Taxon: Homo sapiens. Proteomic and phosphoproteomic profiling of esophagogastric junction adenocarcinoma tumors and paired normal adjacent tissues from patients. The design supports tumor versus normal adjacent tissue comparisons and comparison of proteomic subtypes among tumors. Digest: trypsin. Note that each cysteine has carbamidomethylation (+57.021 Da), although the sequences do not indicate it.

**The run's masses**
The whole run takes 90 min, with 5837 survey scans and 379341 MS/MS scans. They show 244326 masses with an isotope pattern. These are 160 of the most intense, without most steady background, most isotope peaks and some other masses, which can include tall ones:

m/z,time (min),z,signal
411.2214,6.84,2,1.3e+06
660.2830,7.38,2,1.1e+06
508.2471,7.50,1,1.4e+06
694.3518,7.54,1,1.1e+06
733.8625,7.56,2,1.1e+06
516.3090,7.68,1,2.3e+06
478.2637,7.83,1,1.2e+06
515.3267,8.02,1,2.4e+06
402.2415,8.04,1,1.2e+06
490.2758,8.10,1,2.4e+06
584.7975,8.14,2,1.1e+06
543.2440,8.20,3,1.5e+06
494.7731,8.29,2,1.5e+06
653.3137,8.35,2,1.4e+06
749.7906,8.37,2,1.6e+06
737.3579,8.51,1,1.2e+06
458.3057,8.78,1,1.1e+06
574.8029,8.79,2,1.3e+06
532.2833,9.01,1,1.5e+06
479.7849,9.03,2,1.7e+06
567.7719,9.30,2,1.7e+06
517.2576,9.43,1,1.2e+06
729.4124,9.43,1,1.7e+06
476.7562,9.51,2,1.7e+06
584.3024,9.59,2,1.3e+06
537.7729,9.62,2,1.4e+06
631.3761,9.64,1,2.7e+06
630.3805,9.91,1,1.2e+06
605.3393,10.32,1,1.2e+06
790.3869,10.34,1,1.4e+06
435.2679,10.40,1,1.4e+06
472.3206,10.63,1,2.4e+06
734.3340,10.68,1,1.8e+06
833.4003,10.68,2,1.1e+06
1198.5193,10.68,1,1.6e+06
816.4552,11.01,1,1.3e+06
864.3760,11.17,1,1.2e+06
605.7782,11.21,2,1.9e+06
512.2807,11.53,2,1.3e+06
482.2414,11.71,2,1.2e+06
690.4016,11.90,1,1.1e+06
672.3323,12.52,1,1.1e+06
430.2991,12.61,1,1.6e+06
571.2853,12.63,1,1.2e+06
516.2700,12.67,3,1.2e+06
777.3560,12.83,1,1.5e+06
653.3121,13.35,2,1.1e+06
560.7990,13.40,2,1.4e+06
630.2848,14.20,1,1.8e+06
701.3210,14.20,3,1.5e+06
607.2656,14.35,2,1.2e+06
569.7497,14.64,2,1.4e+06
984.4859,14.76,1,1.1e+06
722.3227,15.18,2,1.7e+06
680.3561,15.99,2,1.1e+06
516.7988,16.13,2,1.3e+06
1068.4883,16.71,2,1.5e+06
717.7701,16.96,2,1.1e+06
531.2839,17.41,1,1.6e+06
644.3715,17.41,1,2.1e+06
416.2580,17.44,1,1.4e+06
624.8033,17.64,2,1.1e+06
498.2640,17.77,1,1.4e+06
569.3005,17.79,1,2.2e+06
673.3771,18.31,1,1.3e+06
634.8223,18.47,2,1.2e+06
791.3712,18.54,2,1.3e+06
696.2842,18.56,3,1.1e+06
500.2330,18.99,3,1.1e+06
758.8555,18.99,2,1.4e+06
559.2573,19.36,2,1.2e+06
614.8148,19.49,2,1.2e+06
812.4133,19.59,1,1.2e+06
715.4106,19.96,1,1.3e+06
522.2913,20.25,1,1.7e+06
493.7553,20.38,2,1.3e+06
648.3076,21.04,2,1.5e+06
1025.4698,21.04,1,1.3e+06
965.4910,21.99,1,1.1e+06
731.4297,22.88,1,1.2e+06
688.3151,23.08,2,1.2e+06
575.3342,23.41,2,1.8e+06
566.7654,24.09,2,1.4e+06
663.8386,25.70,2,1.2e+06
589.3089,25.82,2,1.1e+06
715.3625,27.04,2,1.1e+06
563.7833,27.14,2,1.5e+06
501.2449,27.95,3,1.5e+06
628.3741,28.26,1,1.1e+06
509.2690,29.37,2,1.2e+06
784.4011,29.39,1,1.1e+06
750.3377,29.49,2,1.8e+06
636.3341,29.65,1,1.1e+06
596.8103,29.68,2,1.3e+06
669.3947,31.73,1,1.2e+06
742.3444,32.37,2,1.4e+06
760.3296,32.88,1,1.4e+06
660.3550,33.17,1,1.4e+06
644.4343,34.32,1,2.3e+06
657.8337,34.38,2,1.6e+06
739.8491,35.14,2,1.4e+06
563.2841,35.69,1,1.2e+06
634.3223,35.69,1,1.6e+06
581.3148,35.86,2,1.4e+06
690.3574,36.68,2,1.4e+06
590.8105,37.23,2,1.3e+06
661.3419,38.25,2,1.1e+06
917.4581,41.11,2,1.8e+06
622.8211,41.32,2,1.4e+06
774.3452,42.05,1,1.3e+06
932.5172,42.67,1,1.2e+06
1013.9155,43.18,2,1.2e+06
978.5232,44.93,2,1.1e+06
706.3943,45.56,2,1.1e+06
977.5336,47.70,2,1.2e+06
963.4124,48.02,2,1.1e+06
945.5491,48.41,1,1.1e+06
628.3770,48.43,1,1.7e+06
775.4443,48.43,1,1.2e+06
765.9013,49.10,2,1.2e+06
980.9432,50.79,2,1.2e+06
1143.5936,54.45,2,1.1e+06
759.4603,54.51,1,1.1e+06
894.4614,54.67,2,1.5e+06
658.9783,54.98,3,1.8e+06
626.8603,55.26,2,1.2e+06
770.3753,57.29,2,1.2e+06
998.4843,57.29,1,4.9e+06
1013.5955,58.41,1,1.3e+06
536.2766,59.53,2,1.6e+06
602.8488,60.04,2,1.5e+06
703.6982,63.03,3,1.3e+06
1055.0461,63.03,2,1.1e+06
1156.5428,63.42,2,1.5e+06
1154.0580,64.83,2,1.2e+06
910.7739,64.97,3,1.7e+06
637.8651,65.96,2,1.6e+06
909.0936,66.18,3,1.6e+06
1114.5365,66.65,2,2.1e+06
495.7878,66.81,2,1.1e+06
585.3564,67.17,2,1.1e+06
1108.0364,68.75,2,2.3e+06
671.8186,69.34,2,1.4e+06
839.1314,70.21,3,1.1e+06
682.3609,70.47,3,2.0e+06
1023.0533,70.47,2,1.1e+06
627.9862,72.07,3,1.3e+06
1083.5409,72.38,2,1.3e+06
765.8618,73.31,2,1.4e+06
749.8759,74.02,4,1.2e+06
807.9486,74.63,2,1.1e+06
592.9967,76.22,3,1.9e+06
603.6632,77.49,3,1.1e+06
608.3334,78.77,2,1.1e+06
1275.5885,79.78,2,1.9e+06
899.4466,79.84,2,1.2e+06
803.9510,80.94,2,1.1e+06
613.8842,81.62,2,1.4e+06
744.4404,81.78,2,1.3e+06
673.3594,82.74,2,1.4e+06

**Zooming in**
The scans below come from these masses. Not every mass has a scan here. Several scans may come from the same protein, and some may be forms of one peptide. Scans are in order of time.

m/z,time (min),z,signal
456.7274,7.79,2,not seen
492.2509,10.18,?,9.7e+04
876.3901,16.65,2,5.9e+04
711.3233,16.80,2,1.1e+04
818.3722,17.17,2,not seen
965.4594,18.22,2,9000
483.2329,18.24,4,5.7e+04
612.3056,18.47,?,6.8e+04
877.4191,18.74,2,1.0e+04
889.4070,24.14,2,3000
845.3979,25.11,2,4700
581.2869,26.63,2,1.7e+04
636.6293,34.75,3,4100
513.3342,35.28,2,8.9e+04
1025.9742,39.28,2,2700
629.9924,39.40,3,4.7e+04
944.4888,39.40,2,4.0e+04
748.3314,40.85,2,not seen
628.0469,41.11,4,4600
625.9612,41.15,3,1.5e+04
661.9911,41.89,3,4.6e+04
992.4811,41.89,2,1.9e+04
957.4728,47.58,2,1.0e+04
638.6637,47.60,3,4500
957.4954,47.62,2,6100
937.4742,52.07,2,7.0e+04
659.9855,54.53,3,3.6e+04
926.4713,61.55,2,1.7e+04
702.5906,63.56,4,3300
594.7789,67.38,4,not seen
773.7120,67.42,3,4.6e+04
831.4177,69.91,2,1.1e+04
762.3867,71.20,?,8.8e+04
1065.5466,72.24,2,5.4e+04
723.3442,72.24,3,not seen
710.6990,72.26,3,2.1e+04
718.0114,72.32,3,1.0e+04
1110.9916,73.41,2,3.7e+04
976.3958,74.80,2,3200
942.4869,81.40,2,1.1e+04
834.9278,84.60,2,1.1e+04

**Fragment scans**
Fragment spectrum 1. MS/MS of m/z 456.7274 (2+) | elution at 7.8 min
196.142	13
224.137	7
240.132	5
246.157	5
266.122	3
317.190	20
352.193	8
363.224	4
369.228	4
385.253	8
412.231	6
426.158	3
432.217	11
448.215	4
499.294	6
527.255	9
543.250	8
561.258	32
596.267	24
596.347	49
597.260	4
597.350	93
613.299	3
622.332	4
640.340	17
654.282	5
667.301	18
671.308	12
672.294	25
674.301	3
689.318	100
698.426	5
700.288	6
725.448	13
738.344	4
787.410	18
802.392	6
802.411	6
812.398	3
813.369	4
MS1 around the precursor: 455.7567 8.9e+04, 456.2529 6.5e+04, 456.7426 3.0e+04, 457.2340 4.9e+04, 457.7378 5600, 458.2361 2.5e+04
Match: not identified

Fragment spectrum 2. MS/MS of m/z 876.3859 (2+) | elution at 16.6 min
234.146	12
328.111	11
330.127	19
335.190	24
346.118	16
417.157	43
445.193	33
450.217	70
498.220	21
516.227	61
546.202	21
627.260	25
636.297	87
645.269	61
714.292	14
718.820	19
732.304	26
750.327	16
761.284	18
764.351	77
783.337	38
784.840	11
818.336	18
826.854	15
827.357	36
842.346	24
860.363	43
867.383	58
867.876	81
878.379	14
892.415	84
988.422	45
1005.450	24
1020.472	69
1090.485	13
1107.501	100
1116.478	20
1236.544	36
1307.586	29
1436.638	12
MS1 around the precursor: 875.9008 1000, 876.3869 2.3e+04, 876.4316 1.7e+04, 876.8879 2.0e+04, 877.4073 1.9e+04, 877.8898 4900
Match: VSEEAESQQQWDTSK
Probability correct: 99%
Source protein: Spectrin beta chain, non-erythrocytic 1 (SPTBN1, Q01082)
What each peak is: 234.15 = y2, 330.13 = internal-EEA, 335.19 = y3, 445.19 = b4, 450.22 = y4, 498.22 = b5-H2O, 516.23 = b5, 627.26 = b6-H2O, 636.30 = y5, 645.27 = b6, 714.29 = b7-H2O, 718.82 = y12^2, 732.30 = b7, 764.35 = y6, 783.34 = y13^2, 818.34 = y14-NH3^2, 826.85 = y14^2, 842.35 = b8-H2O, 860.36 = b8, 867.38 = prec-H2O^2, 867.88 = prec-NH3^2, 892.42 = y7, 988.42 = b9, 1020.47 = y8, 1090.49 = y9-NH3, 1107.50 = y9, 1116.48 = b10, 1236.54 = y10, 1307.59 = y11, 1436.64 = y12

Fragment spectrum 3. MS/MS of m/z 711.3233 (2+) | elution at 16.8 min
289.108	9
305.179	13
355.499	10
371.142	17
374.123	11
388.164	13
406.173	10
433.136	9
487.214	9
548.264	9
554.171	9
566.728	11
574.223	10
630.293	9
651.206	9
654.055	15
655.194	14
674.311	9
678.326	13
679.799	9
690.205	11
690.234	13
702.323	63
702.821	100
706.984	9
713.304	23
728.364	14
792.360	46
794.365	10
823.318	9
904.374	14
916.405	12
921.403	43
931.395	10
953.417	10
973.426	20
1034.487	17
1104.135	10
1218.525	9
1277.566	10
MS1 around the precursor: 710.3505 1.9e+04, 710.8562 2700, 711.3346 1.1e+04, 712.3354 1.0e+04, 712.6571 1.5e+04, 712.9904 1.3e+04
Match: QQMLENQM(ox)EVR
Probability correct: 90%
Source protein: Spectrin beta chain, non-erythrocytic 1 (SPTBN1, Q01082)
What each peak is: 371.14 = b3-NH3, 388.16 = b3, 630.29 = b5, 678.33 = y5, 702.32 = prec-H2O^2, 702.82 = prec-NH3^2, 728.36 = y6-CH4SO, 792.36 = y6, 904.37 = y7-NH3, 921.40 = y7, 1034.49 = y8

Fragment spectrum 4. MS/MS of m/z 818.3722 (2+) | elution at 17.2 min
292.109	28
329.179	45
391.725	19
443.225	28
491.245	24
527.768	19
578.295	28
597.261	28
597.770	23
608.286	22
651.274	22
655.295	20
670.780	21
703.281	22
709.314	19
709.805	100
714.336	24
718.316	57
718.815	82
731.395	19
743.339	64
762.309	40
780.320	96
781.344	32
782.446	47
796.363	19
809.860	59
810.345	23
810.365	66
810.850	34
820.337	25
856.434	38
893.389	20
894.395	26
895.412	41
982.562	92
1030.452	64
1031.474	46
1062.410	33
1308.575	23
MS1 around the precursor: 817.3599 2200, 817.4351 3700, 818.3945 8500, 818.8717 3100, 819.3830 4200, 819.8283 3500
Match: SIQNYHLECNETK
Probability correct: 99%
Source protein: Spectrin beta chain, non-erythrocytic 1 (SPTBN1, Q01082)
What each peak is: 329.18 = b3, 443.23 = b4, 491.25 = y4, 597.26 = y9^2, 651.27 = y5, 709.31 = y11-H2O^2, 709.81 = y11-NH3^2, 718.32 = y11^2, 718.82 = y11^2 iso1, 743.34 = b6, 762.31 = y6-H2O, 780.32 = y6, 809.86 = prec-NH3^2, 810.37 = prec-NH3^2 iso1, 856.43 = b7, 893.39 = y7, 1030.45 = y8

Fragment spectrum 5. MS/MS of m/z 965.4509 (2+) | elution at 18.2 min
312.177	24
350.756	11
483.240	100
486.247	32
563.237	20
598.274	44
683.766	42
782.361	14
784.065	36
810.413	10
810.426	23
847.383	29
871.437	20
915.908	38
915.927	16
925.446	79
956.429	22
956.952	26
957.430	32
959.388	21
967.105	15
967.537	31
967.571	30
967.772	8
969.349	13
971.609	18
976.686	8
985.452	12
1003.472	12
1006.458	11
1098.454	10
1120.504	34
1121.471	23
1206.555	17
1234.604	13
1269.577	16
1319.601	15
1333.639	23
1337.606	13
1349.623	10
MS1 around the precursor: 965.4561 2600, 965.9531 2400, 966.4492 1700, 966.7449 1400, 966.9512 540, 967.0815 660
Match: VHLENMGSHDIVDGNHR
Probability correct: 99%
Source protein: Spectrin beta chain, non-erythrocytic 1 (SPTBN1, Q01082) (or a close relative)
What each peak is: 312.18 = y2, 483.24 = y4, 598.27 = y5, 810.43 = y7, 847.38 = y15^2, 915.93 = y16^2, 925.45 = y8, 956.43 = prec-H2O^2, 956.95 = prec-NH3^2, 1120.50 = b10, 1206.56 = y11, 1319.60 = y12-H2O, 1337.61 = y12

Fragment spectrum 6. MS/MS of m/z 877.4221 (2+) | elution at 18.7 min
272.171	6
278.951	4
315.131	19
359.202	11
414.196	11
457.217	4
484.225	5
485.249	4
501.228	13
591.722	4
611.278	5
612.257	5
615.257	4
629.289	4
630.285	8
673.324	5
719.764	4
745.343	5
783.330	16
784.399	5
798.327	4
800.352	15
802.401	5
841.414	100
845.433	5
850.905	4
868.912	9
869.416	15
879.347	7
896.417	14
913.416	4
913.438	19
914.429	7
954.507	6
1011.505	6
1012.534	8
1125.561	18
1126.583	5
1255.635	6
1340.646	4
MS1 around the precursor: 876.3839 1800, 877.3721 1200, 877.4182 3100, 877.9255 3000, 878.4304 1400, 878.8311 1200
Match: GEQVSQNGLPAEQGSPR
Probability correct: 99%
Source protein: Spectrin beta chain, non-erythrocytic 1 (SPTBN1, Q01082)
What each peak is: 272.17 = y2, 315.13 = b3, 359.20 = y3, 414.20 = b4, 501.23 = b5, 611.28 = b6-H2O, 612.26 = b6-NH3, 629.29 = b6, 673.32 = y6, 783.33 = b8-NH3, 784.40 = y15^2, 800.35 = b8, 841.41 = y8, 868.91 = prec-NH3^2, 869.42 = prec-NH3^2 iso1, 896.42 = b9-NH3, 913.44 = b9, 954.51 = y9, 1011.51 = y10, 1125.56 = y11, 1340.65 = y13

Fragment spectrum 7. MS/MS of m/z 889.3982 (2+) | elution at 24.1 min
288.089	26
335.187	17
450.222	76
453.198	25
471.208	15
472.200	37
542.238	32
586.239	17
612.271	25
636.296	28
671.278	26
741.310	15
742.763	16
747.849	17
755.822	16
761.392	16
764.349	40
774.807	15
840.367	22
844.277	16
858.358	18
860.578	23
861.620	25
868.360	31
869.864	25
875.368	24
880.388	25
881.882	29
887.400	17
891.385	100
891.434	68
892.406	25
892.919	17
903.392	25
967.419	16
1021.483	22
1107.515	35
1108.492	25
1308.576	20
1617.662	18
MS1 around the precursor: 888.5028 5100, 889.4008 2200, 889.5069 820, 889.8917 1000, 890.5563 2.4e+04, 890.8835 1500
Compared with scan 2, the neutral mass is about 26.02 Da heavier. The peaks in common include that scan's y3, y4, y5, y6, y7 and y9. Shifted by that mass: that scan's b4 to 471.21, b6 to 671.28.
Match: (+26)-VSEEAESQQQWDTSK
Probability correct: 85%
Source protein: Spectrin beta chain, non-erythrocytic 1 (SPTBN1, Q01082)
What each peak is: 335.19 = y3, 450.22 = y4, 453.20 = b4-H2O, 471.21 = b4, 542.24 = b5, 636.30 = y5, 671.28 = b6, 764.35 = y6, 774.81 = y13-NH3^2, 868.36 = b8-H2O, 875.37 = y7-NH3, 880.39 = prec-H2O^2, 892.41 = y7, 1107.52 = y9

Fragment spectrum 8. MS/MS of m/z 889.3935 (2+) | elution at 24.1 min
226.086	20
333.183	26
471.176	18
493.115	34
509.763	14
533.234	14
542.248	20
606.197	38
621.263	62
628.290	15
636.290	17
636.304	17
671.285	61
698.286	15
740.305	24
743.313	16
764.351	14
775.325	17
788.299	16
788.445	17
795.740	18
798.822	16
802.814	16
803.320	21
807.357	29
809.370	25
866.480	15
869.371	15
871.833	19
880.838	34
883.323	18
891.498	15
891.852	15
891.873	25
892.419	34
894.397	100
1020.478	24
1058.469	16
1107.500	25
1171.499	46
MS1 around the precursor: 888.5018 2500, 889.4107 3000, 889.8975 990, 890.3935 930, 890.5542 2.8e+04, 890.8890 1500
Match: (+26)-VSEEAESQQQWDTSK
Probability correct: 40%
Source protein: Spectrin beta chain, non-erythrocytic 1 (SPTBN1, Q01082), if the peptide is right
What each peak is: 542.25 = b5, 636.30 = y5, 671.29 = b6, 740.31 = b7-H2O, 764.35 = y6, 892.42 = y7, 1020.48 = y8, 1107.50 = y9

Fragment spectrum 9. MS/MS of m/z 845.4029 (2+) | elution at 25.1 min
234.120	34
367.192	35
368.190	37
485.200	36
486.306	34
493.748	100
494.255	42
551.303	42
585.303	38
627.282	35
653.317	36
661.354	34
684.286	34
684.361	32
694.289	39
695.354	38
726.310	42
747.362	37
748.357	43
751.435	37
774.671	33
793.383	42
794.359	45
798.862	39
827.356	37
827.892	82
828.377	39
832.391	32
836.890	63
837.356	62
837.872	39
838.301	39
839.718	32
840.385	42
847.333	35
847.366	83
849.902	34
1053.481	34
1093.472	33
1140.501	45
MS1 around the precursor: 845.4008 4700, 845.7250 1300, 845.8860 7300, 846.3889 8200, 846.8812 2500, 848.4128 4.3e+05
Match: LHGLESQIQSDDYGK
Probability correct: 55%
Source protein: Spectrin beta chain, non-erythrocytic 1 (SPTBN1, Q01082), if the peptide is right
What each peak is: 367.19 = y3, 653.32 = b12-H2O^2, 684.29 = y6, 748.36 = b7-NH3, 836.89 = prec-NH3^2, 1053.48 = y9, 1140.50 = y10

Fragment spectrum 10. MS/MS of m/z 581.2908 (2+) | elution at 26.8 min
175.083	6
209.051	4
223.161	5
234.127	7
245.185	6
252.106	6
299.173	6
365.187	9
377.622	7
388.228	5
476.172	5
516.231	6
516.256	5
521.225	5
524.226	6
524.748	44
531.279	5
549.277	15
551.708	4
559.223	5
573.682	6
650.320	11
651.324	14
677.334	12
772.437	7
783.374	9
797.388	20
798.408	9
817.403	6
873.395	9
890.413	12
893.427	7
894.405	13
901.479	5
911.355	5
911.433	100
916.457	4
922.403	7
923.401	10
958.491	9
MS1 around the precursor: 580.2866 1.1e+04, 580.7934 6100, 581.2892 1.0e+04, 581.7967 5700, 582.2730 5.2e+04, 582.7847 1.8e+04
Match: IHNFTTSWR
Probability correct: 99%
Source protein: Spectrin beta chain, non-erythrocytic 1 (SPTBN1, Q01082)
What each peak is: 252.11 = internal-HN, 365.19 = b3, 516.23 = y8-NH3^2, 524.75 = y8^2, 549.28 = y4, 650.32 = y5, 783.37 = b7-H2O, 797.39 = y6, 893.43 = y7-H2O, 894.41 = y7-NH3, 911.43 = y7

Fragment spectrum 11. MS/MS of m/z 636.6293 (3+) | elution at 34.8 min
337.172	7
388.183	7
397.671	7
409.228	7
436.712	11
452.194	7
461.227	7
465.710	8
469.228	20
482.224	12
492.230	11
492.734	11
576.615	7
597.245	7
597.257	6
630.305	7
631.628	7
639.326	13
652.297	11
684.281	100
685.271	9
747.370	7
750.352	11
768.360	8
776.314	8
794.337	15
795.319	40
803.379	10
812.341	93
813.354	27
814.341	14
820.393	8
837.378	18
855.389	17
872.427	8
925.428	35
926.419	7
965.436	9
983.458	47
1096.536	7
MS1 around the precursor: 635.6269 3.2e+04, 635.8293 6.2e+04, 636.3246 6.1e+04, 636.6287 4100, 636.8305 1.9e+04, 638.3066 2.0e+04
Match: W(diox)LHGLESQIQSDDYGK
Probability correct: 85%
Source protein: Spectrin beta chain, non-erythrocytic 1 (SPTBN1, Q01082)
What each peak is: 397.67 = y7-H2O^2, 469.23 = b3, 482.22 = y4, 492.23 = b8^2, 492.73 = b8^2 iso1, 597.26 = y5, 639.33 = b5, 684.28 = y6, 750.35 = b6-H2O, 768.36 = b6, 794.34 = y7-H2O, 795.32 = y7-NH3, 812.34 = y7, 837.38 = b7-H2O, 855.39 = b7, 925.43 = y8, 965.44 = b8-H2O, 983.46 = b8, 1096.54 = b9

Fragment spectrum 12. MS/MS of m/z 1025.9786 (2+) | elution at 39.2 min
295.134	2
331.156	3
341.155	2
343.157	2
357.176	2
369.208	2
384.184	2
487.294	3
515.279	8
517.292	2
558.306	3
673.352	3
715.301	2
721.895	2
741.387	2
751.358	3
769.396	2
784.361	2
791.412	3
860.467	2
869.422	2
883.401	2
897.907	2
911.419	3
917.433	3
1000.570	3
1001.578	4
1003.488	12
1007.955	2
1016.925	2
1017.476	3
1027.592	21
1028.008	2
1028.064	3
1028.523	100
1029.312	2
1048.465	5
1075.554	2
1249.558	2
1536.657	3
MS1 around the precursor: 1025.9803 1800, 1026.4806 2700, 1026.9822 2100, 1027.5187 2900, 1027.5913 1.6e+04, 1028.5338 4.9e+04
Match: TQTAIASEDMPN(deam)TLTEAEK
Probability correct: 85%
Source protein: Spectrin beta chain, non-erythrocytic 1 (SPTBN1, Q01082)
What each peak is: 331.16 = b3, 384.18 = b4-H2O, 515.28 = b5, 673.35 = b7, 791.41 = y7, 911.42 = y17^2, 917.43 = b9, 1003.49 = y9, 1017.48 = prec-NH3^2, 1048.47 = b10, 1249.56 = y11, 1536.66 = y14

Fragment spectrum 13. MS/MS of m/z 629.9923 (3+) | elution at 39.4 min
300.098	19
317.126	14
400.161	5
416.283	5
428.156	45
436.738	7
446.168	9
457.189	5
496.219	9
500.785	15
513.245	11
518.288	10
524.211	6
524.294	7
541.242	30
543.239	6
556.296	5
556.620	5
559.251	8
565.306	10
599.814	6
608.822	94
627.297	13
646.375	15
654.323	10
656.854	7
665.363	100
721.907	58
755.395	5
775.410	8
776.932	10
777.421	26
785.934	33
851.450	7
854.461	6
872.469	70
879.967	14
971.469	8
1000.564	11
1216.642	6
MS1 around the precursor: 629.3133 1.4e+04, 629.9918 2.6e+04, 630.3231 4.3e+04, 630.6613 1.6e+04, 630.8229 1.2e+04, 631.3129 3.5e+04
Match: EGMQLISEKPETEAVVK
Probability correct: 99%
Source protein: Spectrin beta chain, non-erythrocytic 1 (SPTBN1, Q01082)
What each peak is: 300.10 = b3-H2O, 317.13 = internal-GMQ, 416.28 = y4, 428.16 = b4-H2O, 436.74 = y8^2, 446.17 = b4, 457.19 = internal-PETE, 500.79 = y9^2, 524.29 = y14^3, 541.24 = b5-H2O, 556.30 = y10-H2O^2, 559.25 = b5, 565.31 = y10^2, 599.81 = y11-H2O^2, 608.82 = y11^2, 627.30 = internal-PETEAV, 646.38 = y6, 654.32 = b6-H2O, 656.85 = y12-NH3^2, 665.36 = y12^2, 721.91 = y13^2, 775.41 = y7, 776.93 = y14-H2O^2, 777.42 = y14-NH3^2, 785.93 = y14^2, 851.45 = y15^2, 854.46 = y8-H2O, 872.47 = y8, 879.97 = y16^2, 1000.56 = y9, 1216.64 = y11

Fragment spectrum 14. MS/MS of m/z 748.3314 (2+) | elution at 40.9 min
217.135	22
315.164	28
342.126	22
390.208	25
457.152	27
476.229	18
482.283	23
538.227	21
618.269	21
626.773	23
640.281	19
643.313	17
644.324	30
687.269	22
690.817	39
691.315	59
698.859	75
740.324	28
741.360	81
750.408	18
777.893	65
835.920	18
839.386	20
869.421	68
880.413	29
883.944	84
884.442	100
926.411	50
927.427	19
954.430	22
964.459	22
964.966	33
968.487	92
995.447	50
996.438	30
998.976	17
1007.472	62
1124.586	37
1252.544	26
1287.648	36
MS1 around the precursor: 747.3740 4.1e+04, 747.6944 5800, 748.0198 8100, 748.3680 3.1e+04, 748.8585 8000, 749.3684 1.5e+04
Match: DPEDISVDHPDEK
Probability correct: 85%
Source protein: Spectrin beta chain, non-erythrocytic 1 (SPTBN1, Q01082)
What each peak is: 342.13 = b3, 457.15 = b4, 690.82 = y12^2, 691.32 = y12^2 iso1, 740.32 = y6, 839.39 = y7, 926.41 = y8

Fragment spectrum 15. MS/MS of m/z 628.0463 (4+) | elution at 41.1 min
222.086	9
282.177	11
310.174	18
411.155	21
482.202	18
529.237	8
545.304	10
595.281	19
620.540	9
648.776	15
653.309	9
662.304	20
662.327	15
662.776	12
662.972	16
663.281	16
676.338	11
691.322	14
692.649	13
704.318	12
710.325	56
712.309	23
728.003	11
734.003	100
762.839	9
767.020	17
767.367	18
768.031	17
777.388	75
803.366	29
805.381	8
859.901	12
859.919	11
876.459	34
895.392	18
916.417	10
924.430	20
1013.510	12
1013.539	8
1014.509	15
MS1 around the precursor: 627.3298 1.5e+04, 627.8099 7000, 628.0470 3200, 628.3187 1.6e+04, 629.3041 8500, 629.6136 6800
Match: (pyro)-EVVAGSHELGQDYEHVTMLQER
Probability correct: 70%
Source protein: Spectrin beta chain, non-erythrocytic 1 (SPTBN1, Q01082), if the peptide is right
What each peak is: 282.18 = a3, 310.17 = b3, 529.24 = internal-YEHV, 545.30 = y4, 653.31 = y10^2, 662.30 = y16^3, 662.33 = b7, 676.34 = y5, 691.32 = y17^3, 710.33 = y18^3, 734.00 = y19^3, 767.02 = y20^3, 777.39 = y6, 803.37 = y13^2, 859.92 = y14^2, 876.46 = y7, 924.43 = y15^2, 1013.51 = y8, 1014.51 = y8 iso1

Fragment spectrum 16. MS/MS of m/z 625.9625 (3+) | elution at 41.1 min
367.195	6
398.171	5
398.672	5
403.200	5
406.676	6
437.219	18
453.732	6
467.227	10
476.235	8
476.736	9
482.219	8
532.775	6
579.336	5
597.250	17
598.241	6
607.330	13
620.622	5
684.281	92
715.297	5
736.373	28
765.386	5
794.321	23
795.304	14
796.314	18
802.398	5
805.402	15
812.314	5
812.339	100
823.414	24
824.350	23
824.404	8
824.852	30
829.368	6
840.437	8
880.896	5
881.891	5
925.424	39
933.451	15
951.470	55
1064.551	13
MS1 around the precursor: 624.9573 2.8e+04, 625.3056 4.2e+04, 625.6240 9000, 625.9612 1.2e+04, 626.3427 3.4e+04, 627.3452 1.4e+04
Compared with scan 11, the neutral mass is about 32.00 Da lighter. Shared peaks include scan 11's y4, y5, y6, y7 and y8. Shifted by that mass, divided by the ion's charge: scan 11's b5 to 607.33, b6 to 736.37, b8 to 951.47, b8^2 to 476.24, b9 to 1064.55.
Match: WLHGLESQIQSDDYGK
Probability correct: 99%
Source protein: Spectrin beta chain, non-erythrocytic 1 (SPTBN1, Q01082)
What each peak is: 367.20 = y3, 403.20 = b7-H2O^2, 406.68 = y7^2, 467.23 = b8-H2O^2, 476.24 = b8^2, 476.74 = b8^2 iso1, 482.22 = y4, 532.78 = b9^2, 579.34 = a5, 597.25 = y5, 607.33 = b5, 684.28 = y6, 736.37 = b6, 794.32 = y7-H2O, 795.30 = y7-NH3, 805.40 = b7-H2O, 812.34 = y7, 823.41 = b7, 925.42 = y8, 933.45 = b8-H2O, 951.47 = b8, 1064.55 = b9

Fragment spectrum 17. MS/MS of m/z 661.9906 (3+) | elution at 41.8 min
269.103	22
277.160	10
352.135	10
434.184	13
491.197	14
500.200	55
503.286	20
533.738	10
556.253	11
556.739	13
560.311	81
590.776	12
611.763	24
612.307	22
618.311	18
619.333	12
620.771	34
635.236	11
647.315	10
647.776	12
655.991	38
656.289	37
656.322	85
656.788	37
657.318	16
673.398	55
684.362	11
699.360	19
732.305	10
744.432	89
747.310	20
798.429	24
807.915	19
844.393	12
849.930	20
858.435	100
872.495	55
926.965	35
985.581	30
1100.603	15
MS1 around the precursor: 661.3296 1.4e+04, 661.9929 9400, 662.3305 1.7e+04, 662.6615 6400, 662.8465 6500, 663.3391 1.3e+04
Match: MHTTFEHDIQALGTQVR
Probability correct: 99%
Source protein: Spectrin beta chain, non-erythrocytic 1 (SPTBN1, Q01082)
What each peak is: 269.10 = b2, 491.20 = b8-H2O^2, 500.20 = b8^2, 503.29 = y4, 556.74 = b9^2, 560.31 = y5, 611.76 = b10-H2O^2, 618.31 = y16^3, 619.33 = y11^2, 620.77 = b10^2, 647.78 = b11-NH3^2, 655.99 = prec-H2O^3, 656.29 = b11^2, 656.32 = prec-NH3^3, 656.79 = b11^2 iso1, 673.40 = y6, 744.43 = y7, 747.31 = b6, 807.92 = y14^2, 849.93 = y15-NH3^2, 858.44 = y15^2, 872.50 = y8, 926.97 = y16^2, 985.58 = y9, 1100.60 = y10

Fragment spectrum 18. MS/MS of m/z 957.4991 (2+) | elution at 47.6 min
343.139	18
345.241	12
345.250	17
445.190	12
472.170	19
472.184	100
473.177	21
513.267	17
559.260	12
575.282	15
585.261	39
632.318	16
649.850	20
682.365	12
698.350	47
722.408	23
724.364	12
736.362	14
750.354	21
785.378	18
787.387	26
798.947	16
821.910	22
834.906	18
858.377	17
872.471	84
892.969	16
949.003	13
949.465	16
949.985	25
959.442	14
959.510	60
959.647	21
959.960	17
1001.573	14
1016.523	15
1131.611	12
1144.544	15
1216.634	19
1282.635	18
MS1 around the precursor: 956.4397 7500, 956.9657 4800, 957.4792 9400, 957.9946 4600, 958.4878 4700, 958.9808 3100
Match: unknown

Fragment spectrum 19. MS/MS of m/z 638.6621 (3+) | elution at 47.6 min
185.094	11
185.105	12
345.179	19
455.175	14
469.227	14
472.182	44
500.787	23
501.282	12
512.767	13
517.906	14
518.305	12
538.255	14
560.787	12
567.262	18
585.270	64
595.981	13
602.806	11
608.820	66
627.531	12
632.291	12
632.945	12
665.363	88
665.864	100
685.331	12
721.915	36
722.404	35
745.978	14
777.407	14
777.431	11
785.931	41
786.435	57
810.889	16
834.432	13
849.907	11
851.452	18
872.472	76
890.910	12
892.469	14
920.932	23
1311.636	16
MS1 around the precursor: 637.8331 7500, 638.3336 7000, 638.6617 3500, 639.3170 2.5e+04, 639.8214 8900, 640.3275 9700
Compared with scan 13, the neutral mass is about 26.01 Da heavier. Recurring here: that scan's y8, y9^2, y11^2, y12^2, y13^2, y14^2 and y15^2. Shifted by that mass: that scan's b4 to 472.18, b5 to 585.27.
Match: (+26)-EGMQLISEKPETEAVVK
Probability correct: 90%
Source protein: Spectrin beta chain, non-erythrocytic 1 (SPTBN1, Q01082)
What each peak is: 185.09 = a2, 472.18 = b4, 500.79 = y9^2, 567.26 = b5-H2O, 585.27 = b5, 608.82 = y11^2, 665.36 = y12^2, 665.86 = y12^2 iso1, 685.33 = b12^2, 721.92 = y13^2, 777.43 = y14-NH3^2, 785.93 = y14^2, 786.44 = y14^2 iso1, 851.45 = y15^2, 872.47 = y8

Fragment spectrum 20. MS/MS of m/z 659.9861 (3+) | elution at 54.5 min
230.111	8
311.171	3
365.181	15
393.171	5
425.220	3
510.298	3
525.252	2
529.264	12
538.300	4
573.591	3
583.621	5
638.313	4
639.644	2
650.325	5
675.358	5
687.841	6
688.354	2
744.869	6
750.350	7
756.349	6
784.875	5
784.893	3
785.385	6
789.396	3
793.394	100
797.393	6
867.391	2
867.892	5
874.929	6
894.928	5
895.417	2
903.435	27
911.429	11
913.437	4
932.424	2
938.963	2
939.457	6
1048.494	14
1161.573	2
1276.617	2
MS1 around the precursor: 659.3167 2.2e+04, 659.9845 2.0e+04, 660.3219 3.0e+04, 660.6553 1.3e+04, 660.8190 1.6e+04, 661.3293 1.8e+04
Compared with scan 10, the neutral mass is about 816.37 Da heavier. The peaks in common include that scan's y5, y6 and y7.
Match: TAGYPNVNIHNFTTSWR
Probability correct: 99%
Source protein: Spectrin beta chain, non-erythrocytic 1 (SPTBN1, Q01082)
What each peak is: 230.11 = b3, 311.17 = internal-PNV, 365.18 = a4, 393.17 = b4, 525.25 = b10-H2O^2, 538.30 = internal-PNVNI, 583.62 = y14^3, 638.31 = y10^2, 650.33 = y5, 675.36 = internal-PNVNIH, 687.84 = y11^2, 744.87 = y12^2, 784.88 = y13-NH3^2, 793.39 = y13^2, 797.39 = y6, 874.93 = y14^2, 894.93 = y15-NH3^2, 903.44 = y15^2, 911.43 = y7, 913.44 = b9-NH3, 938.96 = y16^2, 1048.49 = y8, 1161.57 = y9

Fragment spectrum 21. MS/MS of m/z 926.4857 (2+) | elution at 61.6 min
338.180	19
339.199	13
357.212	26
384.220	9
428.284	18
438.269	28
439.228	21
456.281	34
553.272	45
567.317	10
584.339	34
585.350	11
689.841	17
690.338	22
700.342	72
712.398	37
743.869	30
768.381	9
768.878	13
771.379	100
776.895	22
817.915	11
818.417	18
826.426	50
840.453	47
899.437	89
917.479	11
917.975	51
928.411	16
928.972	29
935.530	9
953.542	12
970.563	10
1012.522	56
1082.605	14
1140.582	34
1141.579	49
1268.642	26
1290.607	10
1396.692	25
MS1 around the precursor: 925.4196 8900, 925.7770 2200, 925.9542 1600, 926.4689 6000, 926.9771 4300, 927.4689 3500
Match: SLVGVQQQLQAFNTYR
Probability correct: 99%
Source protein: Spectrin beta chain, non-erythrocytic 1 (SPTBN1, Q01082)
What each peak is: 338.18 = y2, 339.20 = b4-H2O, 357.21 = b4, 428.28 = a5, 438.27 = b5-H2O, 439.23 = y3, 456.28 = b5, 553.27 = y4, 567.32 = b6-NH3, 584.34 = b6, 689.84 = y11-H2O^2, 690.34 = y11-NH3^2, 700.34 = y5, 712.40 = b7, 768.38 = y13-NH3^2, 768.88 = y13-NH3^2 iso1, 771.38 = y6, 776.90 = y13^2, 817.92 = y14-NH3^2, 818.42 = y14-NH3^2 iso1, 826.43 = y14^2, 840.45 = b8, 899.44 = y7, 917.48 = prec-H2O^2, 917.98 = prec-NH3^2, 935.53 = b9-H2O, 953.54 = b9, 1012.52 = y8, 1140.58 = y9, 1268.64 = y10, 1396.69 = y11

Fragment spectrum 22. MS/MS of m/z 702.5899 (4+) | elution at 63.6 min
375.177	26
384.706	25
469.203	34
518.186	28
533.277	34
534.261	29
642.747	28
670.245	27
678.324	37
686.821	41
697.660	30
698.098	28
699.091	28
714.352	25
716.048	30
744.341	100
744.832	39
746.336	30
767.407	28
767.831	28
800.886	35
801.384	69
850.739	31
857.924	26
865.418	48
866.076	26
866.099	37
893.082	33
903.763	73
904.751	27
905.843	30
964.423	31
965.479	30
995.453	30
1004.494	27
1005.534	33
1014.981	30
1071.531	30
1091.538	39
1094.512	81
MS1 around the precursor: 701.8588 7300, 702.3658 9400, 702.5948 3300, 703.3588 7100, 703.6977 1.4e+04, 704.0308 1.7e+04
Match: VDTVNHLADELIN(deam)SGHSDAATIAEWK
Probability correct: 90%
Source protein: Spectrin beta chain, non-erythrocytic 1 (SPTBN1, Q01082)
What each peak is: 533.28 = y4, 534.26 = y15^3, 678.32 = y13-NH3^2, 686.82 = y13^2, 698.10 = prec-H2O^4, 744.34 = y14^2, 800.89 = y15^2, 965.48 = b9, 995.45 = b19^2, 1004.49 = y9, 1014.98 = y19^2, 1071.53 = y20^2, 1091.54 = y10, 1094.51 = b10

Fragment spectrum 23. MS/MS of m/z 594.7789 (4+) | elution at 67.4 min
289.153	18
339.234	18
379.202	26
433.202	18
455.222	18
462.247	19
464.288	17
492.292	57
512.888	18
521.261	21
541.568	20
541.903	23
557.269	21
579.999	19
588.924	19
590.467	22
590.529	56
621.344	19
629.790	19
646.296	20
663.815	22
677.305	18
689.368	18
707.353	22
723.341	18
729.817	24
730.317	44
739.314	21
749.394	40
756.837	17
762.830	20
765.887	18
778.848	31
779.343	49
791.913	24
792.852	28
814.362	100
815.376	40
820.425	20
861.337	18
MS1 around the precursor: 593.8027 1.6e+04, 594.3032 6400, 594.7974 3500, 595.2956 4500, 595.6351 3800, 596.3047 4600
Match: HQILEQAVEDYAETVHQLSK + a calcium ion in place of two protons (+37.947 Da) (site open)
Probability correct: 40%
Source protein: Spectrin beta chain, non-erythrocytic 1 (SPTBN1, Q01082), if the peptide is right
What each peak is: 379.20 = b3, 492.29 = b4, 590.53 = prec-NH3^4, 621.34 = b5, 663.82 = b11^2, 677.31 = b17^3, 749.39 = b6, 778.85 = y13^2, 779.34 = y13^2 iso1, 814.36 = y14^2, 820.43 = b7

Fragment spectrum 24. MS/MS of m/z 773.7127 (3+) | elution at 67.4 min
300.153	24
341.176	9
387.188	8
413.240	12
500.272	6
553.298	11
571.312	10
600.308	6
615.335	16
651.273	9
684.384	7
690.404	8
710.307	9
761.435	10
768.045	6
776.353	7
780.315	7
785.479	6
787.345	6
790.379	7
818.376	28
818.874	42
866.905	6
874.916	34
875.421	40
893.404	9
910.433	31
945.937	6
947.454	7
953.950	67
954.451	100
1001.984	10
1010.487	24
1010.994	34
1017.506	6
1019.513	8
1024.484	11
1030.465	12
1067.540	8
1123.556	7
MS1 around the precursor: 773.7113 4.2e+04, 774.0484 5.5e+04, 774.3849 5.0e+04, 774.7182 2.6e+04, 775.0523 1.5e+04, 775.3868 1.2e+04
Compared with scan 4, the neutral mass is about 683.39 Da heavier. The peaks in common include that scan's y5, y6, y7 and y8.
Match: DALLSALSIQNYHLECNETK
Probability correct: 90%
Source protein: Spectrin beta chain, non-erythrocytic 1 (SPTBN1, Q01082)
What each peak is: 300.15 = b3, 413.24 = b4, 500.27 = b5, 553.30 = b6-H2O, 571.31 = b6, 651.27 = y5, 684.38 = b7, 768.05 = prec-NH3^3, 780.32 = y6, 818.38 = y13^2, 818.87 = y13^2 iso1, 874.92 = y14^2, 875.42 = y14^2 iso1, 893.40 = y7, 910.43 = y15^2, 953.95 = y16^2, 954.45 = y16^2 iso1, 1001.98 = y17-NH3^2, 1010.49 = y17^2, 1010.99 = y17^2 iso1, 1030.47 = y8

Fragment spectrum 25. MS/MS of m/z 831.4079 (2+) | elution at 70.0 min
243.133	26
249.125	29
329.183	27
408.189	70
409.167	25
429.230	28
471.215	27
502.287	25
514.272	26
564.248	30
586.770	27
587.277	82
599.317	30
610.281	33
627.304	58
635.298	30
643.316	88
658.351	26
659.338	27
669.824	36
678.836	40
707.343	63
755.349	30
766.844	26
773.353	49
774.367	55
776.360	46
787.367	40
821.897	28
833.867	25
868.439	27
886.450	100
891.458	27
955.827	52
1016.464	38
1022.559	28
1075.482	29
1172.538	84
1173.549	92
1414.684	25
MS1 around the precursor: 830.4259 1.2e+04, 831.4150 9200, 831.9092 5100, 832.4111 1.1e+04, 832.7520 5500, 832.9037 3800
Match: VIESTQDLGNDLAGVM
Probability correct: 90%
Source protein: Spectrin beta chain, non-erythrocytic 1 (SPTBN1, Q01082)
What each peak is: 249.13 = y2, 429.23 = b4, 587.28 = y6-H2O, 658.35 = b6, 755.35 = b7-H2O, 773.35 = b7, 776.36 = y8, 868.44 = b8-H2O, 886.45 = b8, 1172.54 = b11, 1173.55 = b11 iso1

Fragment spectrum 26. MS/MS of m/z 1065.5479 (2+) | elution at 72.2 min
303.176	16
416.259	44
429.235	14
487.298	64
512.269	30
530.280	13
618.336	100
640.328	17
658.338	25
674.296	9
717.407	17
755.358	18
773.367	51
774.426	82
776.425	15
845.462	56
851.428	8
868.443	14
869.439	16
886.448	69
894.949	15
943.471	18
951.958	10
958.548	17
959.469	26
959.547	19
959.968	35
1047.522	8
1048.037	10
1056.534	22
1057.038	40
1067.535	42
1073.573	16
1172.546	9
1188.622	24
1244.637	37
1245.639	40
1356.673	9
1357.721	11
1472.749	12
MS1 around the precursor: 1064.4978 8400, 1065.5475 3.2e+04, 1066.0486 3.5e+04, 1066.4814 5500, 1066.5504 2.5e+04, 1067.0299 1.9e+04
Against scan 25, this peptide measures about 468.28 Da heavier. Shared peaks include that scan's b4, b6, b7, b8 and b11. Shifted by that mass: scan 25's y2 to 717.41 (y6 here), y8 to 1244.64 (y12 here).
Match: VIESTQDLGNDLAGVMALQR
Probability correct: 99%
Source protein: Spectrin beta chain, non-erythrocytic 1 (SPTBN1, Q01082)
What each peak is: 303.18 = y2, 416.26 = y3, 429.24 = b4, 487.30 = y4, 512.27 = b5-H2O, 530.28 = b5, 618.34 = y5, 640.33 = b6-H2O, 658.34 = b6, 717.41 = y6, 755.36 = b7-H2O, 773.37 = b7, 774.43 = y7, 845.46 = y8, 851.43 = y16^2, 868.44 = b8-H2O, 869.44 = b8-H2O iso1, 886.45 = b8, 894.95 = y17^2, 943.47 = b9, 958.55 = y9, 959.47 = y18^2, 959.55 = y9 iso1, 959.97 = y18^2 iso1, 1056.53 = prec-H2O^2, 1057.04 = prec-NH3^2, 1073.57 = y10, 1172.55 = b11, 1244.64 = y12, 1245.64 = y12 iso1, 1356.67 = b13, 1357.72 = y13, 1472.75 = y14

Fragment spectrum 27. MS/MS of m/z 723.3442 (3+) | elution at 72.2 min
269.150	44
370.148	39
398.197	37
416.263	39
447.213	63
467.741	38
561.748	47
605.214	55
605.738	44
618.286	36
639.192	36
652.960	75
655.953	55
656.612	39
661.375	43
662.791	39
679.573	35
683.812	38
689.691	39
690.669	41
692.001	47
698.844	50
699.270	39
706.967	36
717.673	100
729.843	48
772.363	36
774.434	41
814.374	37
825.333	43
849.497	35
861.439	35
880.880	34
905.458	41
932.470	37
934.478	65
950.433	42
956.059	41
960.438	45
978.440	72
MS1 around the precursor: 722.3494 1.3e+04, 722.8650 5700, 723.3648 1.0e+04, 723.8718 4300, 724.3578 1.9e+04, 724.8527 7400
Match: VIESTQDLGNDLAGVMALQR with a calcium ion in place of two protons (+37.947 Da) (unlocalised)
Probability correct: 30%
Source protein: Spectrin beta chain, non-erythrocytic 1 (SPTBN1, Q01082), if the peptide is right
What each peak is: 416.26 = y3, 717.67 = prec-NH3^3, 774.43 = y7, 978.44 = y18^2

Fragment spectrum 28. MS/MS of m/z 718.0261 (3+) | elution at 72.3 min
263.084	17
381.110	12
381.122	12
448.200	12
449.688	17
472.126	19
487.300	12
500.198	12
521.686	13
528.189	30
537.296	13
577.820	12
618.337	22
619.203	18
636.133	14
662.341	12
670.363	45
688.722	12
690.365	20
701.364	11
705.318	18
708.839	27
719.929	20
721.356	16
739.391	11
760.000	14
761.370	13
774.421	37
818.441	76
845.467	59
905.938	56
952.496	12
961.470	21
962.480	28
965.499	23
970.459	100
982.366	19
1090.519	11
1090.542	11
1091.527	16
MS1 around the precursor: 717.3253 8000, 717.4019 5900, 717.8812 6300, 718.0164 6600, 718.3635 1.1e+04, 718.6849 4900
Match: VIESTQDLGNDLAGVMALQR, carrying a sodium ion in place of a proton (+21.982 Da) at an undetermined site
Probability correct: 40%
Source protein: Spectrin beta chain, non-erythrocytic 1 (SPTBN1, Q01082), if the peptide is right
What each peak is: 487.30 = y4, 537.30 = y10^2, 618.34 = y5, 670.36 = y13-H2O^2, 774.42 = y7, 845.47 = y8, 905.94 = y17^2, 961.47 = y18-H2O^2, 970.46 = y18^2

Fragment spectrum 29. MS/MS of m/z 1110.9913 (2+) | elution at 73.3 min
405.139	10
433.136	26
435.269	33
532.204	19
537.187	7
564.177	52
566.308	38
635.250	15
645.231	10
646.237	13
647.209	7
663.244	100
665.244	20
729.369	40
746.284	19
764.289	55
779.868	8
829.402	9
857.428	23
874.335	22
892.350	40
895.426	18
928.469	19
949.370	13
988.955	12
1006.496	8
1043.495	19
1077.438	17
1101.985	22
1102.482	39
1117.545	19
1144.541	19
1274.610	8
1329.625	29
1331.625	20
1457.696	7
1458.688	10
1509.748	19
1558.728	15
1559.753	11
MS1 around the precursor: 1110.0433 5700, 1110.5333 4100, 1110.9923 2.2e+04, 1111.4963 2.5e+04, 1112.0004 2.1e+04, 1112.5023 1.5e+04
Match: DMGEMVTQGQTDAQYMFLR
Probability correct: 99%
Source protein: Spectrin beta chain, non-erythrocytic 1 (SPTBN1, Q01082)
What each peak is: 405.14 = a4, 433.14 = b4, 435.27 = y3, 564.18 = b5, 566.31 = y4, 635.25 = a6, 645.23 = b6-H2O, 663.24 = b6, 729.37 = y5, 746.28 = b7-H2O, 764.29 = b7, 779.87 = y13^2, 829.40 = y14^2, 857.43 = y6, 874.34 = b8-H2O, 892.35 = b8, 928.47 = y7, 949.37 = b9, 1043.50 = y8, 1077.44 = b10, 1101.99 = prec-H2O^2, 1102.48 = prec-NH3^2, 1144.54 = y9, 1329.63 = y11, 1457.70 = y12, 1458.69 = y12 iso1, 1558.73 = y13

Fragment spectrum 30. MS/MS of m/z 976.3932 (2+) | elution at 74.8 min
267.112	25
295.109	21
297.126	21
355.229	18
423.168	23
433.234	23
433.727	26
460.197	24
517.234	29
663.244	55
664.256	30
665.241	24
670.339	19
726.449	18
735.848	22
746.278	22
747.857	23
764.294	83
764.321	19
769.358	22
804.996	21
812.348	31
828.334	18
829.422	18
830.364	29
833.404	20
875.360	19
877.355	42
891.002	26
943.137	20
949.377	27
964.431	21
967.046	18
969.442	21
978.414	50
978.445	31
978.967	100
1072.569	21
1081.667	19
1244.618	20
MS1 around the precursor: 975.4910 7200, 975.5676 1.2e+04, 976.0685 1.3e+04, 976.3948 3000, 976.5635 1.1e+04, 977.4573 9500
Against scan 29, this peptide measures about 269.20 Da lighter. Shared peaks include that scan's b6, b7 and b9. Moved by the same mass: scan 29's y9 to 875.36 (y7 here).
Match: DMGEMVTQGQTDAQYMF
Probability correct: 90%
Source protein: Spectrin beta chain, non-erythrocytic 1 (SPTBN1, Q01082)
What each peak is: 297.13 = y2, 423.17 = internal-QYM, 460.20 = y3, 663.24 = b6, 746.28 = b7-H2O, 764.29 = b7, 875.36 = y7, 949.38 = b9

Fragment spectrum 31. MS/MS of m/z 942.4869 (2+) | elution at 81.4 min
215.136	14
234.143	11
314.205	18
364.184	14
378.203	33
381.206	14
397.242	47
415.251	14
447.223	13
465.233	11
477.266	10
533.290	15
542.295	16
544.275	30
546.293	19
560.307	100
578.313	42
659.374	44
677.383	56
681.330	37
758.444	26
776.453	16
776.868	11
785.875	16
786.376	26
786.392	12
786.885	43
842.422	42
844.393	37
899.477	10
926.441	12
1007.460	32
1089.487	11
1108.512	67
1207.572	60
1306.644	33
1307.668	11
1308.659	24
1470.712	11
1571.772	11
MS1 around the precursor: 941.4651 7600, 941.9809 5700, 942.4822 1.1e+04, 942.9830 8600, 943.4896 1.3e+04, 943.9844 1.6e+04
Match: SIITYVVTYYHYFSK
Probability correct: 99%
Source protein: Spectrin beta chain, non-erythrocytic 1 (SPTBN1, Q01082)
What each peak is: 215.14 = internal-IT, 234.14 = y2, 314.21 = b3, 364.18 = y3-NH3, 378.20 = internal-ITY, 381.21 = y3, 397.24 = b4-H2O, 415.25 = b4, 477.27 = internal-ITYV, 544.28 = y4, 560.31 = b5-H2O, 578.31 = b5, 659.37 = b6-H2O, 677.38 = b6, 681.33 = y5, 758.44 = b7-H2O, 776.45 = b7, 776.87 = y12-H2O^2, 785.88 = y12^2, 786.38 = y12^2 iso1, 842.42 = y13^2, 844.39 = y6, 1007.46 = y7, 1108.51 = y8, 1207.57 = y9, 1306.64 = y10

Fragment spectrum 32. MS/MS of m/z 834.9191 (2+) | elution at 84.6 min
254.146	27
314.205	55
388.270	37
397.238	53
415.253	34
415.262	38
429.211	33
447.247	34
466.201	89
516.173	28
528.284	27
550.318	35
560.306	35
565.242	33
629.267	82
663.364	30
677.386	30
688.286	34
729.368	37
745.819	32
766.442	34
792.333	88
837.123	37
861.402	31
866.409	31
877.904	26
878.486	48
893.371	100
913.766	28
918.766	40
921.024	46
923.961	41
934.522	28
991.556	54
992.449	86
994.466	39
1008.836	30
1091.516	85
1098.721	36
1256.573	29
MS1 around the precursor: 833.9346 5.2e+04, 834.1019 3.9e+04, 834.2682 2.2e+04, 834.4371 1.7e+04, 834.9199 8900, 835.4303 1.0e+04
Compared with scan 31, this peptide measures about 215.14 Da lighter. Shared peaks include that scan's b3, b4 and b6. Moved by the same mass: scan 31's y5 to 466.20 (y3 here), y6 to 629.27 (y4 here), y7 to 792.33 (y5 here), y8 to 893.37 (y6 here), y9 to 992.45 (y7 here).
Match: SIITYVVTYYHYF
Probability correct: 99%
Source protein: Spectrin beta chain, non-erythrocytic 1 (SPTBN1, Q01082)
What each peak is: 314.21 = b3, 397.24 = b4-H2O, 415.25 = b4, 466.20 = y3, 560.31 = b5-H2O, 629.27 = y4, 677.39 = b6, 792.33 = y5, 893.37 = y6, 992.45 = y7, 1091.52 = y8

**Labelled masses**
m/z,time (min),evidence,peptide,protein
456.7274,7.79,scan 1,unknown,-
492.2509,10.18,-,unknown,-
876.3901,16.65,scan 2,VSEEAESQQQWDTSK,SPTBN1
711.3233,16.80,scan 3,QQMLENQM(ox)EVR,SPTBN1
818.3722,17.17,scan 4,SIQNYHLECNETK,SPTBN1
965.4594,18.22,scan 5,VHLENMGSHDIVDGNHR,SPTBN1 (or a close relative)
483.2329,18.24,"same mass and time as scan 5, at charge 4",VHLENMGSHDIVDGNHR,SPTBN1 (or a close relative)
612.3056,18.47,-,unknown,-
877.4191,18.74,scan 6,GEQVSQNGLPAEQGSPR,SPTBN1
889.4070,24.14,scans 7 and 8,(+26)-VSEEAESQQQWDTSK,SPTBN1
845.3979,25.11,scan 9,LHGLESQIQSDDYGK (uncertain),"SPTBN1, if the peptide is right"
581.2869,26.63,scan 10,IHNFTTSWR,SPTBN1
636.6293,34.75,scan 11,W(diox)LHGLESQIQSDDYGK,SPTBN1
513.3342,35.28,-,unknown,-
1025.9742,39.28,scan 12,TQTAIASEDMPN(deam)TLTEAEK,SPTBN1
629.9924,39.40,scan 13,EGMQLISEKPETEAVVK,SPTBN1
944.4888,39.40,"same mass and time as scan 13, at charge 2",EGMQLISEKPETEAVVK,SPTBN1
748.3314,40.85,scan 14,DPEDISVDHPDEK,SPTBN1
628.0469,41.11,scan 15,(pyro)-EVVAGSHELGQDYEHVTMLQER (uncertain),"SPTBN1, if the peptide is right"
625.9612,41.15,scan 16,WLHGLESQIQSDDYGK,SPTBN1
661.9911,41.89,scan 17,MHTTFEHDIQALGTQVR,SPTBN1
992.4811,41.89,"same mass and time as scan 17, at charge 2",MHTTFEHDIQALGTQVR,SPTBN1
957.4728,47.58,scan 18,unknown,-
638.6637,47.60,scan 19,(+26)-EGMQLISEKPETEAVVK,SPTBN1
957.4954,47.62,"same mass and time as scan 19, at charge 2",(+26)-EGMQLISEKPETEAVVK,SPTBN1
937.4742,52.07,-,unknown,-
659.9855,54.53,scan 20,TAGYPNVNIHNFTTSWR,SPTBN1
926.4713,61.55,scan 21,SLVGVQQQLQAFNTYR,SPTBN1
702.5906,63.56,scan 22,VDTVNHLADELIN(deam)SGHSDAATIAEWK,SPTBN1
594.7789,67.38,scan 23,"HQILEQAVEDYAETVHQLSK plus a calcium ion in place of two protons (+37.947 Da), site not determined (only a guess)","SPTBN1, if the peptide is right"
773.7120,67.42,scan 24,DALLSALSIQNYHLECNETK,SPTBN1
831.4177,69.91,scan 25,VIESTQDLGNDLAGVM,SPTBN1
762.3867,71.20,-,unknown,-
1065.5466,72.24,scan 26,VIESTQDLGNDLAGVMALQR,SPTBN1
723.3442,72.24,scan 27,"VIESTQDLGNDLAGVMALQR, carrying a calcium ion in place of two protons (+37.947 Da) at an undetermined site (only a guess)","SPTBN1, if the peptide is right"
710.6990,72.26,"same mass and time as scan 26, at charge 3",VIESTQDLGNDLAGVMALQR,SPTBN1
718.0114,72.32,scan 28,"VIESTQDLGNDLAGVMALQR plus a sodium ion in place of a proton (+21.982 Da), site not determined (only a guess)","SPTBN1, if the peptide is right"
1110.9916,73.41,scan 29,DMGEMVTQGQTDAQYMFLR,SPTBN1
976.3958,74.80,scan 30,DMGEMVTQGQTDAQYMF,SPTBN1
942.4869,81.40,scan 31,SIITYVVTYYHYFSK,SPTBN1
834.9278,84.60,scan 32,SIITYVVTYYHYF,SPTBN1

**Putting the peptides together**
- Scans 2, 3, 4, 5, 6, 7, 10, 11, 12, 13, 14, 16, 17, 19, 20, 21, 22, 24, 25, 26, 29, 30, 31 and 32: 21 peptides of Spectrin beta chain, non-erythrocytic 1 (SPTBN1, Q01082). These scans cover residues 128-144, 187-203, 252-279, 333-348, 949-968, 977-996, 1081-1099, 1123-1141, 1336-1352, 1395-1410, 1422-1432, 1755-1780, 1845-1861 and 2109-2140 of its 2364 residues. 1 of the peptides could also come from a close relative. Scans 8, 9, 15, 23, 27 and 28 may belong here too.